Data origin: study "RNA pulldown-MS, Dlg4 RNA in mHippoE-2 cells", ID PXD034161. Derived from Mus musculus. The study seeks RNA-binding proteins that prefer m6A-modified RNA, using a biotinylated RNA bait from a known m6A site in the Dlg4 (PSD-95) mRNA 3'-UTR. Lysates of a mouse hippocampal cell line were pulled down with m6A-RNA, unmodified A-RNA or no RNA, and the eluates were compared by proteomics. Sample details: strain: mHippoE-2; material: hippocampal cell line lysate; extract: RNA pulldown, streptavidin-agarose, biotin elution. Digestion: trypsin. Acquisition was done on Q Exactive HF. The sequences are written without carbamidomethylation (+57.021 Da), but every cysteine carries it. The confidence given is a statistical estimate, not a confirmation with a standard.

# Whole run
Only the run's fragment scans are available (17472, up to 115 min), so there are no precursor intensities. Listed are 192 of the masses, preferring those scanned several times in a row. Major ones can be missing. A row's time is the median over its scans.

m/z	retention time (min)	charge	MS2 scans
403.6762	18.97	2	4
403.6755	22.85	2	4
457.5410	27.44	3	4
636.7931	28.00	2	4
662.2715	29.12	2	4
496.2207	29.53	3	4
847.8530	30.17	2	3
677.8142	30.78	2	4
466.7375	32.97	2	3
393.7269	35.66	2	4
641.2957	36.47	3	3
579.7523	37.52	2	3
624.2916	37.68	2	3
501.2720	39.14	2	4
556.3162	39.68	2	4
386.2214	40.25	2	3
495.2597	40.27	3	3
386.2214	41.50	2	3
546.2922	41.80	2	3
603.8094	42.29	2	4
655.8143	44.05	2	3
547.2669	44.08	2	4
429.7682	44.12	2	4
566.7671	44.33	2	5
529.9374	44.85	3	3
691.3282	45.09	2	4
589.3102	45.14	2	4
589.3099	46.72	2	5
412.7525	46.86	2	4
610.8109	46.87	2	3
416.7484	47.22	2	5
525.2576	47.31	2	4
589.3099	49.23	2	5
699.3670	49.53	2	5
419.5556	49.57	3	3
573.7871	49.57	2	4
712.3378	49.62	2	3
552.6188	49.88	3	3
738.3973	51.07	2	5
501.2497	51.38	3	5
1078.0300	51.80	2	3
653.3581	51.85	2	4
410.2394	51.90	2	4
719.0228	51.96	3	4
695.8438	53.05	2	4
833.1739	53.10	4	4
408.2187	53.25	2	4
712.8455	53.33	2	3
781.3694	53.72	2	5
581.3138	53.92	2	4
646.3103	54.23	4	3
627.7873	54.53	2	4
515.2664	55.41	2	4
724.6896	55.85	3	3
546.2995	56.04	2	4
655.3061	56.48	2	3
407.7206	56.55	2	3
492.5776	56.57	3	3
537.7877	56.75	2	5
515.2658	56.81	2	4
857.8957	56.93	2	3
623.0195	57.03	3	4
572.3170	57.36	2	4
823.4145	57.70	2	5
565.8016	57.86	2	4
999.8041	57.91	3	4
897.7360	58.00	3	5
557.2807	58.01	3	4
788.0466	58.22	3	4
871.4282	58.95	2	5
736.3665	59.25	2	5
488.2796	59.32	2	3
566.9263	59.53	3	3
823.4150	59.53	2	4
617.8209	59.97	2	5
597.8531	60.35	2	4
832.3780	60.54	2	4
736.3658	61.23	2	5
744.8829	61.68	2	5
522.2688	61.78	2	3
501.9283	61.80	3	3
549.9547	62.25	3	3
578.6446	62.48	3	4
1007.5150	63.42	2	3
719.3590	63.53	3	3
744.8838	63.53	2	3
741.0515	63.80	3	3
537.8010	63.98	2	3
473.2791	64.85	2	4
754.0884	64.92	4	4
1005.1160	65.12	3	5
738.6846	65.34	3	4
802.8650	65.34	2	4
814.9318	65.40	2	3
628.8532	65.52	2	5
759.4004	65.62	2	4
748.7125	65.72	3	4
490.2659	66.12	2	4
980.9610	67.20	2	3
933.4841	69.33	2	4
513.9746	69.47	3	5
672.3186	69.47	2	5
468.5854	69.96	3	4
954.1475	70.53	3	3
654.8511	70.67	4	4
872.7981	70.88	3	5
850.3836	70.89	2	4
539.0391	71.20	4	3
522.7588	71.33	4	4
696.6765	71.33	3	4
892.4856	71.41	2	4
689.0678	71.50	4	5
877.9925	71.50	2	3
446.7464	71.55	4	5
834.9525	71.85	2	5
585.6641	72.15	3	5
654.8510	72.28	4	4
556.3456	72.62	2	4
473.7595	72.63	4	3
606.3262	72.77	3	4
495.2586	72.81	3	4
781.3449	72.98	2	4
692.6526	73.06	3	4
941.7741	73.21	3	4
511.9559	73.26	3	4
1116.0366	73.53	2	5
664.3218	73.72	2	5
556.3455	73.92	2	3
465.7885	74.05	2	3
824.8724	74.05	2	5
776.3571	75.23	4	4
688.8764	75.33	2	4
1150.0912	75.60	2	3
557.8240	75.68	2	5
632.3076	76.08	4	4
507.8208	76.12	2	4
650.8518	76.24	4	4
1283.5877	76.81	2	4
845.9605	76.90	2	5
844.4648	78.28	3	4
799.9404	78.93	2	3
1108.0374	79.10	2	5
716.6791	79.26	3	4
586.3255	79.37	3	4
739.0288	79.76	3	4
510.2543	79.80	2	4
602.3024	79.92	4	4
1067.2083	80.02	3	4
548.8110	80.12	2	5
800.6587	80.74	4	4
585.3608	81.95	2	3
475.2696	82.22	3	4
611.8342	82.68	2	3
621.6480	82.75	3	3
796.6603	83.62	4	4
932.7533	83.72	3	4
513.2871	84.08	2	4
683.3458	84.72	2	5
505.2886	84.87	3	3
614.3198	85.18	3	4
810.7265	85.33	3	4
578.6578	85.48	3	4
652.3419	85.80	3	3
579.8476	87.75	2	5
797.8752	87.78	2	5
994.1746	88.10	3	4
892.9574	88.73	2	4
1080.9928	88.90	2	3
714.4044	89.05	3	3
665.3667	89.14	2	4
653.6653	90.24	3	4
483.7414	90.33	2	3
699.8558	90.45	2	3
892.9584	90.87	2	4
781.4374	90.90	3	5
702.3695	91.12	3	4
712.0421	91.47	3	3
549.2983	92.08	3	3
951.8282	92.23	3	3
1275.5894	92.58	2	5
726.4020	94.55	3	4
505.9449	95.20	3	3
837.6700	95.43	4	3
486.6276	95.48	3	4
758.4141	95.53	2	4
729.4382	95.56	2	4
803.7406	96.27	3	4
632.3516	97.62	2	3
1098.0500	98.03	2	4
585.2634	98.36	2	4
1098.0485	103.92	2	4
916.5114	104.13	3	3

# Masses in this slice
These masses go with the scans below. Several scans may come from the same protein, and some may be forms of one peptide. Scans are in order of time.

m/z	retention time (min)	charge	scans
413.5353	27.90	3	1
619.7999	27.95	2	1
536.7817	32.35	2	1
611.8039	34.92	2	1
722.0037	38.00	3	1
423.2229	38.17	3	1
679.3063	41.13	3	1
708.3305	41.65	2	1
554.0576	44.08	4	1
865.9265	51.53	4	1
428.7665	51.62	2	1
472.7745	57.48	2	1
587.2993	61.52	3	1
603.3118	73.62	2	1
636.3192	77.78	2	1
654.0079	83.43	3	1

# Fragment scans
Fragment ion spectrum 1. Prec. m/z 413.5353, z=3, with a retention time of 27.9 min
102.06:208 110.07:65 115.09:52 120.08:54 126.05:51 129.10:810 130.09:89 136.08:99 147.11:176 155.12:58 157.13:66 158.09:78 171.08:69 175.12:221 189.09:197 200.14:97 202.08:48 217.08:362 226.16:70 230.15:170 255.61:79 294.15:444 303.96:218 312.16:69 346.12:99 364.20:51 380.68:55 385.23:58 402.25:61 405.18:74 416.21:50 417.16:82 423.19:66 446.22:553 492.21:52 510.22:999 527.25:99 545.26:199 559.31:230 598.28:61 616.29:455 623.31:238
Interpreted peaks:
147.11  y1
294.15  y2
423.19  y3
510.22  y4
255.61  y4^2+
623.31  y5
312.16  y5^2+
200.14  b2
416.21  b4
545.26  b5
616.29  b6
129.10  y1-18
130.09  y1-17
230.15  y2-64
405.18  y3-18
446.22  y4-64
492.21  y4-18
559.31  y5-64
527.25  b5-18
598.28  b6-18
189.09  int. SE-28
217.08  int. SE
346.12  int. SEE
417.16  int. SEEA
102.06  imm. E
Best hit: AKSEEALSEM(+15.99)K - firm, 99%

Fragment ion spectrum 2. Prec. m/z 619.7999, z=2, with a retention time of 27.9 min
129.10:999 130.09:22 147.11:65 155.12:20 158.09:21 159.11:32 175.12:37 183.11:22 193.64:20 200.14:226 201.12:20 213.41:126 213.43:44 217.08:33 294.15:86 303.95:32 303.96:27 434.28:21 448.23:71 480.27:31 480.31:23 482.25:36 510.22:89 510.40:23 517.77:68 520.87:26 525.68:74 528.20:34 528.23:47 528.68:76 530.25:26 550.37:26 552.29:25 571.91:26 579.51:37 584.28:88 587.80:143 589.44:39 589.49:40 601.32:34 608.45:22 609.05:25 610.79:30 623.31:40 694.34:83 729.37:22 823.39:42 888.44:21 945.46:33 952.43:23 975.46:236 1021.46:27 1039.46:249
Same neutral mass as scan 1, at another charge and at about the same time. The peaks in common include scan 1's b2, y1, y2, y4 and y5.
Interpreted peaks:
147.11  y1
294.15  y2
510.22  y4
623.31  y5
694.34  y6
823.39  y7
952.43  y8
1039.46  y9
584.28  y10^2+
200.14  b2
729.37  b7
945.46  b9
129.10  y1-18
130.09  y1-17
888.44  y8-64
975.46  y9-64
1021.46  y9-18
183.11  b2-17
528.23  b5-17
587.80  parent-64^2+
610.79  parent-18^2+
Best hit: AKSEEALSEM(+15.99)K - firm, 99%

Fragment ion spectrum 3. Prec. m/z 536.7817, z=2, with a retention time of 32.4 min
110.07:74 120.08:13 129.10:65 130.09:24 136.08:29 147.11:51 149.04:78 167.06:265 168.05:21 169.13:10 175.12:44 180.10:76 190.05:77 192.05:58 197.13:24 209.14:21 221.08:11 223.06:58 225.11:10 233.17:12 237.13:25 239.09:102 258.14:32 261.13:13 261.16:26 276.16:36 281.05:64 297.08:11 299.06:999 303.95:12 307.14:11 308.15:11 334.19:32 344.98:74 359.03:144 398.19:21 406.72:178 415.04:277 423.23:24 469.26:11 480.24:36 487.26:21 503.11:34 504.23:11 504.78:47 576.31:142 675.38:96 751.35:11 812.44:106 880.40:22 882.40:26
Interpreted peaks:
175.12  y1
576.31  y5
675.38  y6
812.44  y7
406.72  y7^2+
480.24  y8^2+
261.13  b2
398.19  b3
197.13  b2-64
334.19  b3-64
504.78  parent-64^2+
110.07  imm. H
Best hit: LM(+15.99)HVSNLSR - firm, 99%

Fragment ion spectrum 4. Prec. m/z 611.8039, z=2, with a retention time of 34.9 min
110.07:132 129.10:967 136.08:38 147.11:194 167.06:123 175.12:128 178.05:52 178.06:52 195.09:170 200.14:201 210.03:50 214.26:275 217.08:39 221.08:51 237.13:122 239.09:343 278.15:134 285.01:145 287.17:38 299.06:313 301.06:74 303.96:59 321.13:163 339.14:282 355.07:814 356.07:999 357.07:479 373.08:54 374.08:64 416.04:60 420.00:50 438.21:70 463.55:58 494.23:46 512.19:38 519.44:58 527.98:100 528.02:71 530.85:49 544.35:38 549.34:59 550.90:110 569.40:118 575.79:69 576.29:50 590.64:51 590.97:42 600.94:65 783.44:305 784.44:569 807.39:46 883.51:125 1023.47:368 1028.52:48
Relative to scan 1, this peptide measures about 15.99 Da lighter. The peaks in common include that scan's b2 and y1. Moved by the same mass: that scan's y2 to 278.15, y4 to 494.23.
Interpreted peaks:
147.11  y1
278.15  y2
494.23  y4
807.39  y7
1023.47  y9
576.29  y10^2+
200.14  b2
287.17  b3
129.10  y1-18
Best hit: AKSEEALSEMK - good, 90%

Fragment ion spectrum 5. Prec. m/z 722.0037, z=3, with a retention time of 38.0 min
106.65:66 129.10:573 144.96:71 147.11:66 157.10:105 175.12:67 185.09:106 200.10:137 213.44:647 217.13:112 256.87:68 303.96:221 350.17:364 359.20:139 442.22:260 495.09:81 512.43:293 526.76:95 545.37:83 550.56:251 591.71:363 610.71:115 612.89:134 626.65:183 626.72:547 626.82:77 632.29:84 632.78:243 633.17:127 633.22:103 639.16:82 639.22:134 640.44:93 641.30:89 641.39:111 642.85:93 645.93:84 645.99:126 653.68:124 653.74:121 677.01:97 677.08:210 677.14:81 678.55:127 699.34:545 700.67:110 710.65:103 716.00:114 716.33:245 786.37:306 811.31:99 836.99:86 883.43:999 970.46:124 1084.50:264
Interpreted peaks:
175.12  y1
359.20  y3
699.34  y6
350.17  y6^2+
786.37  y7
883.43  y8
442.22  y8^2+
970.46  y9
1084.50  y10
632.29  b11-18^2+
632.78  b11-17^2+
700.67  parent-64^3+
716.00  parent-18^3+
716.33  parent-17^3+
Best hit: KTEM(+15.99)DKSPFNSPSPQDSPR - good, 90%

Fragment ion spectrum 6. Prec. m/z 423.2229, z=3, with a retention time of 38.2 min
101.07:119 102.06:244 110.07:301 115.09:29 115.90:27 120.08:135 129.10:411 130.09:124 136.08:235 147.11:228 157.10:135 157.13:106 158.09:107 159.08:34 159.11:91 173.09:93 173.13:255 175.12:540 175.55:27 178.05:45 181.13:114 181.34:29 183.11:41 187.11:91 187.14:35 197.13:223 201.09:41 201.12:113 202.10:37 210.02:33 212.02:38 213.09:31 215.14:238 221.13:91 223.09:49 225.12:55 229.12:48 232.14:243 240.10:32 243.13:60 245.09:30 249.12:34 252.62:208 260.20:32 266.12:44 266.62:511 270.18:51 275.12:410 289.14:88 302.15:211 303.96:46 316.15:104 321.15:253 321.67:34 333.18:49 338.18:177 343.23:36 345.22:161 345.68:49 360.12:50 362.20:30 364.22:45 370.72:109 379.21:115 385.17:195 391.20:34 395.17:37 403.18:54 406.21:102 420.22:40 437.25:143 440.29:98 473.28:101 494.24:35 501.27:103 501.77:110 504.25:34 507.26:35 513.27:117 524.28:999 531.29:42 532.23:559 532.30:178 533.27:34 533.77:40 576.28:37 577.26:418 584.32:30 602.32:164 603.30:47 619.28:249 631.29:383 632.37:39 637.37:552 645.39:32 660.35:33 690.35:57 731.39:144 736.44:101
Interpreted peaks:
175.12  y1
338.18  y2
437.25  y3
524.28  y4
637.37  y5
736.44  y6
275.12  b2
403.18  b3
202.10  b3^2+
532.23  b4
266.62  b4^2+
631.29  b5
316.15  b5^2+
158.09  y1-17
321.15  y2-17
420.22  y3-17
507.26  y4-17
385.17  b3-18
603.30  a5
159.11  int. SV-28
173.13  int. IS-28
183.11  int. IS-18
187.11  int. SV
201.12  int. IS
229.12  int. EV
266.12  int. HQ
395.17  int. HQE
494.24  int. HQEV
101.07  imm. Q
102.06  imm. E
110.07  imm. H
136.08  imm. Y
Best hit: HHQEVISVYR - firm, 99%

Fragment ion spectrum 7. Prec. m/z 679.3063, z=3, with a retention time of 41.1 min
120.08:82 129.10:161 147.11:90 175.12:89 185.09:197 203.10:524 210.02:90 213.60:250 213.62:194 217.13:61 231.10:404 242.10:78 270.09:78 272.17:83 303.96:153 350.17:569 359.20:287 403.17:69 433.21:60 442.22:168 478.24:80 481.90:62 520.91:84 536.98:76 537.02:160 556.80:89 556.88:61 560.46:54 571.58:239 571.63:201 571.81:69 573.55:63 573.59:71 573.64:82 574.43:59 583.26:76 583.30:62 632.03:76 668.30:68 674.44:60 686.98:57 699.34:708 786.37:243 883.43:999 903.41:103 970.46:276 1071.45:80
Against scan 5, this peptide measures about 128.09 Da lighter. The peaks in common include scan 5's y1, y3, y6, y6^2+, y7, y8, y8^2+ and y9.
Interpreted peaks:
175.12  y1
272.17  y2
359.20  y3
699.34  y6
350.17  y6^2+
786.37  y7
883.43  y8
442.22  y8^2+
970.46  y9
903.41  y16^2+
231.10  b2
403.17  b7^2+
433.21  y8-18^2+
203.10  a2
185.09  int. SP
120.08  imm. F
Best hit: TEM(+15.99)DKSPFNSPSPQDSPR - firm, 99%

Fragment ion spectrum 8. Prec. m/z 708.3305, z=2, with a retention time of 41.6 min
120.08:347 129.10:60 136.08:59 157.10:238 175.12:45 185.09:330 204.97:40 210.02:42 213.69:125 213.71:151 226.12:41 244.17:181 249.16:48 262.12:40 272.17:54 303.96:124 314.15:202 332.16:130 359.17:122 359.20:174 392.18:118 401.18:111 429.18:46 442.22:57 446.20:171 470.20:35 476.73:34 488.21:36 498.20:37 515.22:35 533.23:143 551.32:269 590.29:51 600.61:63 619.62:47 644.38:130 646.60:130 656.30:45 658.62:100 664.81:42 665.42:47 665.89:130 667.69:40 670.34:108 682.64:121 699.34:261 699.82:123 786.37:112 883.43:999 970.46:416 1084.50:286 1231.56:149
Relative to scan 7, this peptide measures about 620.25 Da lighter. The peaks in common include that scan's y1, y2, y3, y6, y7, y8, y8^2+ and y9.
Interpreted peaks:
175.12  y1
272.17  y2
359.20  y3
699.34  y6
786.37  y7
883.43  y8
442.22  y8^2+
970.46  y9
1084.50  y10
1231.56  y11
664.81  y12^2+
185.09  b2
332.16  b3
446.20  b4
533.23  b5
476.73  y9-18^2+
656.30  y12-17^2+
314.15  b3-18
429.18  b4-17
515.22  b5-18
157.10  a2
699.82  parent-17^2+
226.12  int. PQ
262.12  int. FN
359.17  int. PFN
120.08  imm. F
Best hit: SPFNSPSPQDSPR - firm, 99%

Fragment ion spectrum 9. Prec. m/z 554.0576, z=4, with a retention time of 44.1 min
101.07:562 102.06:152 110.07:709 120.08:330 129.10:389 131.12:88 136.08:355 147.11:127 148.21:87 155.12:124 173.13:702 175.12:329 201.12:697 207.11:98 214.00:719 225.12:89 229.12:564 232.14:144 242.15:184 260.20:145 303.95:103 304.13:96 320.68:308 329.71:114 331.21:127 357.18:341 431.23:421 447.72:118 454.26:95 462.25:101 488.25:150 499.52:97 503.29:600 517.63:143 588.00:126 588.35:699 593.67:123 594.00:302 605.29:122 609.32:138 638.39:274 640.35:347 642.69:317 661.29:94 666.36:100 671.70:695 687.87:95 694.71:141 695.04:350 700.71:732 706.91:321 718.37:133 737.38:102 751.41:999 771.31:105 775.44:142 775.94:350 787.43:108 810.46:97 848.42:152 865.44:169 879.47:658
Interpreted peaks:
175.12  y1
503.29  y5
640.35  y6
320.68  y6^2+
810.46  y8
638.39  y12^2+
706.91  y13^2+
775.44  y14^2+
593.67  y16^3+
642.69  y17^3+
671.70  y18^3+
700.71  y19^3+
201.12  b2
787.43  b14^2+
173.13  a2
242.15  int. GIA
101.07  imm. Q
110.07  imm. H
120.08  imm. F
Best hit: LSSFTQHHRPVIAVHSGIAR - firm, 99%

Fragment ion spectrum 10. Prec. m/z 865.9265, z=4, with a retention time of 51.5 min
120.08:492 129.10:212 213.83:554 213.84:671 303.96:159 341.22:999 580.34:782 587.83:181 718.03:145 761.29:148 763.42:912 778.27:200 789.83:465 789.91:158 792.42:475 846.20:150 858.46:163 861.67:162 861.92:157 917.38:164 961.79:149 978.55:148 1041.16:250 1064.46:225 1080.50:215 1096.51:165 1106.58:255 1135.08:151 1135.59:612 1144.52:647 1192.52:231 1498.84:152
Interpreted peaks:
341.22  y3
580.34  y6
792.42  y8
1106.58  y21^2+
1135.08  y22^2+
1064.46  b10
1192.52  b11
1080.50  b20^2+
1144.52  b21^2+
129.10  y1-18
861.67  parent-17^4+
120.08  imm. F
Best hit: GSIDREDGSFQGPTGNQHIYQPVGKPDPAAPPK - good, 90%

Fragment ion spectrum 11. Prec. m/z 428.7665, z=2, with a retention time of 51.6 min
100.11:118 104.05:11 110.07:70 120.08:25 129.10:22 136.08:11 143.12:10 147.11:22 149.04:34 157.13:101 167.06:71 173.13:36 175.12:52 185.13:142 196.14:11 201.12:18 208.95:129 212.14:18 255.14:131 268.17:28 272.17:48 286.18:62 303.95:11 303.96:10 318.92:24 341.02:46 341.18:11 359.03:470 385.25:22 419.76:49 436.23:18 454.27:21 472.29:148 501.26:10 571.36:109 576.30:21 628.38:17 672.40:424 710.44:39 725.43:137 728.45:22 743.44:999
Interpreted peaks:
175.12  y1
272.17  y2
385.25  y3
472.29  y4
201.12  b2
255.14  y2-17
454.27  b5-18
173.13  a2
419.76  parent-18^2+
Best hit: VTIASLPR - speculative, 20%; or LADVVLAR - speculative, 20%; or other - tentative, 60%
The fragments do not clearly separate these candidates.

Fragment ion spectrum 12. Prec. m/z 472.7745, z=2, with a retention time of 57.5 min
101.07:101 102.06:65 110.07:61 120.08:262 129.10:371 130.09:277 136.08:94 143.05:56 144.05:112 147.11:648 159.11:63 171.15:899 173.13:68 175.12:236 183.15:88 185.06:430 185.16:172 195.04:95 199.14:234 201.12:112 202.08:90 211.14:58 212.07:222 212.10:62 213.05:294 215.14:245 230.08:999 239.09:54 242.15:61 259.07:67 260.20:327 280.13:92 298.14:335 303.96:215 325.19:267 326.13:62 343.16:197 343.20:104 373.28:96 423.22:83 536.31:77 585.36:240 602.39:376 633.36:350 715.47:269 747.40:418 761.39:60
Interpreted peaks:
147.11  y1
260.20  y2
373.28  y3
602.39  y5
715.47  y6
230.08  b2
343.16  b3
129.10  y1-18
130.09  y1-17
585.36  y5-17
212.07  b2-18
213.05  b2-17
326.13  b3-17
202.08  a2
215.14  int. TL
242.15  int. IQ
325.19  int. IQT-18
343.20  int. IQT
101.07  imm. Q
Best hit: DNIQTLLK - firm, 99%

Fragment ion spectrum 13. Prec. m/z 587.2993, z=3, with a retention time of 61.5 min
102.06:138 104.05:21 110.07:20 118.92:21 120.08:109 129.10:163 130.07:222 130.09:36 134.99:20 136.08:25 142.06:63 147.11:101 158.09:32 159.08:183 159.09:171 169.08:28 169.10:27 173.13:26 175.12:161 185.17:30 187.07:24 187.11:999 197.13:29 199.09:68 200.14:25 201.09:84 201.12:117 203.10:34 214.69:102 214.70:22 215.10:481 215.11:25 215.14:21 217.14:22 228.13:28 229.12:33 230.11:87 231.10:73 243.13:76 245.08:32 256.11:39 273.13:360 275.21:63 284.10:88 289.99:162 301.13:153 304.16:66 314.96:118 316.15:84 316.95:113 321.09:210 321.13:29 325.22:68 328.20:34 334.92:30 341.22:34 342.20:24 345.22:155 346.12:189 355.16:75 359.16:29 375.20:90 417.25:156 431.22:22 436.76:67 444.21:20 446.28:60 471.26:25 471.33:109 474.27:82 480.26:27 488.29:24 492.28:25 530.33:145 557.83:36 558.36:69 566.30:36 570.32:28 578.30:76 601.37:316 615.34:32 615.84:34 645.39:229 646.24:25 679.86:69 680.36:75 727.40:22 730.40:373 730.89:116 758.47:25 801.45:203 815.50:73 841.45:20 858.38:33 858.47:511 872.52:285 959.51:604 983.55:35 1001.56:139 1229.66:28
Interpreted peaks:
147.11  y1
275.21  y2
471.33  y4
558.36  y5
645.39  y6
758.47  y7
815.50  y8
872.52  y9
436.76  y9^2+
1001.56  y10
557.83  y11^2+
1229.66  y12
615.34  y12^2+
679.86  y13^2+
301.13  b2
646.24  b5
129.10  y1-18
130.09  y1-17
983.55  y10-18
492.28  y10-18^2+
284.10  b2-17
273.13  a2
228.13  int. GGI
325.22  int. PVK
346.12  int. TED
102.06  imm. E
159.09  imm. W
615.84  y12^2+ 13C
680.36  y13^2+ 13C
Best hit: NWTEDIEGGISSPVKK - firm, 99%

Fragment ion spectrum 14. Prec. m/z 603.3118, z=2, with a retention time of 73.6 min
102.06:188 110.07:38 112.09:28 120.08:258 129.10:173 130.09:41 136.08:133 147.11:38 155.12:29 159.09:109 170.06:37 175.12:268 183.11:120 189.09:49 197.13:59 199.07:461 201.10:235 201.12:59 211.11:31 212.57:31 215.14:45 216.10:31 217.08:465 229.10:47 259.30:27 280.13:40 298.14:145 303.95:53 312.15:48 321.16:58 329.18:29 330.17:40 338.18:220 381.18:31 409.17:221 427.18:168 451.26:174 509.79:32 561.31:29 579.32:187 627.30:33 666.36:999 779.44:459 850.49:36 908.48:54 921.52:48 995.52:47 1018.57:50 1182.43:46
Interpreted peaks:
175.12  y1
338.18  y2
451.26  y3
579.32  y4
666.36  y5
779.44  y6
908.48  y7
995.52  y8
211.11  b2
298.14  b3
427.18  b4
627.30  b6
321.16  y2-17
561.31  y4-18
280.13  b3-18
409.17  b4-18
183.11  a2
189.09  int. SE-28
199.07  int. SE-18
201.12  int. LS
216.10  int. SQ
217.08  int. SE
312.15  int. SEL-18
329.18  int. LSQ
330.17  int. SEL
102.06  imm. E
112.09  imm. R-17
136.08  imm. Y
Best hit: (-17.03)-QVSELSQLYR - firm, 99%

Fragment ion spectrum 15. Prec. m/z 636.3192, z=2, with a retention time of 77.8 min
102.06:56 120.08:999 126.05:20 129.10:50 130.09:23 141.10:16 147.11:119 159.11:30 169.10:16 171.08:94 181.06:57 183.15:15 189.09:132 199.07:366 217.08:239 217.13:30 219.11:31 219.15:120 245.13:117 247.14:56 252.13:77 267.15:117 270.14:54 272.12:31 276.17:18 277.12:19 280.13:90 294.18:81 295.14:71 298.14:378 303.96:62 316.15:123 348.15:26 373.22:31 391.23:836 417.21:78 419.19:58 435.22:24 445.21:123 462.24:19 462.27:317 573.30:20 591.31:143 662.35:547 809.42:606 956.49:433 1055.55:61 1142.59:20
Interpreted peaks:
147.11  y1
294.18  y2
391.23  y3
462.27  y4
591.31  y5
662.35  y6
809.42  y7
956.49  y8
1055.55  y9
1142.59  y10
217.08  b2
316.15  b3
129.10  y1-18
130.09  y1-17
276.17  y2-18
373.22  y3-18
573.30  y5-18
199.07  b2-18
298.14  b3-18
445.21  b4-18
102.06  a1
189.09  a2
141.10  int. AP-28
169.10  int. AP
217.13  int. PF-28
219.11  int. FA
219.15  int. VF-28
245.13  int. PF
247.14  int. VF
267.15  int. FF-28
272.12  int. AEA
295.14  int. FF
348.15  int. FAE
419.19  int. FAEA
120.08  imm. F
Best hit: ESVFFAEAPFK - firm, 99%

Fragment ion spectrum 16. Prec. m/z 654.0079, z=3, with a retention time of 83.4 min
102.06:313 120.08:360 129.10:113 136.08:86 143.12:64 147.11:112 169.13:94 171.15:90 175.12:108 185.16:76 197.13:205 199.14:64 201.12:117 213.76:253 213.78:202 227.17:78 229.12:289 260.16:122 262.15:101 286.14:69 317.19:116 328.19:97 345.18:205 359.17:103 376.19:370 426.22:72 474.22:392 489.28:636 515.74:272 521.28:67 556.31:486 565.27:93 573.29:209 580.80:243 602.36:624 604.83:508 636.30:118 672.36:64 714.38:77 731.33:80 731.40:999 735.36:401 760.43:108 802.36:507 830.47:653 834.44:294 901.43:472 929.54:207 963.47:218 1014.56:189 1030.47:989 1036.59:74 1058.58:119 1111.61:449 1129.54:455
Interpreted peaks:
175.12  y1
262.15  y2
376.19  y3
489.28  y4
602.36  y5
731.40  y6
830.47  y7
929.54  y8
1058.58  y9
672.36  y12^2+
802.36  b8
901.43  b9
1030.47  b10
515.74  b10^2+
1129.54  b11
565.27  b11^2+
359.17  y3-17
714.38  y6-17
521.28  y9-17^2+
171.15  int. VV-28
199.14  int. VV
201.12  int. VE-28
227.17  int. LL
229.12  int. VE
286.14  int. DAV
328.19  int. VEV
102.06  imm. E
Best hit: KGSVDEDAVEVVELLNSR isolated at M+1 - firm, 99%

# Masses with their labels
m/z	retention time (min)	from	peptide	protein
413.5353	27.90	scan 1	AKSEEALSEM(+15.99)K	Rai14
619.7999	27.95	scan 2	AKSEEALSEM(+15.99)K	Rai14
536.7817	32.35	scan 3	LM(+15.99)HVSNLSR	Rai14
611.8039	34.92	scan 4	AKSEEALSEMK	Rai14
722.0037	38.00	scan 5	KTEM(+15.99)DKSPFNSPSPQDSPR	Nfic
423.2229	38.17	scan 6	HHQEVISVYR	Rai14
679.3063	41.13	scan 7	TEM(+15.99)DKSPFNSPSPQDSPR	Nfic
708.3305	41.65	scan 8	SPFNSPSPQDSPR	Nfic
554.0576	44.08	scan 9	LSSFTQHHRPVIAVHSGIAR	Nfic
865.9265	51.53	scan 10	GSIDREDGSFQGPTGNQHIYQPVGKPDPAAPPK	Ptk2
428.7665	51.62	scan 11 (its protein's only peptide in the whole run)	VTIASLPR (only a guess)	Irag2, if the peptide is right (rests on one peptide)
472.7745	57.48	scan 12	DNIQTLLK	Rai14
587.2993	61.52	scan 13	NWTEDIEGGISSPVKK	Nfic
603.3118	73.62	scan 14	(-17.03)-QVSELSQLYR	Rai14
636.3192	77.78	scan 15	ESVFFAEAPFK	Rai14
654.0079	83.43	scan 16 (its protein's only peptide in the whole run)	KGSVDEDAVEVVELLNSR isolated at M+1	Tyw3 (rests on one peptide)

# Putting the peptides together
- Scans 1, 2, 3, 4, 6, 12, 14 and 15: 6 peptides of Ankycorbin (Rai14, Q9EP71). These scans cover residues 303-313, 644-653, 683-702, 835-842 and 937-946 of its 979 residues.
- Scans 5, 7, 8, 9 and 13: 5 peptides of Nuclear factor 1 C-type (Nfic, P70255). These scans cover residues 312-365 of its 439 residues.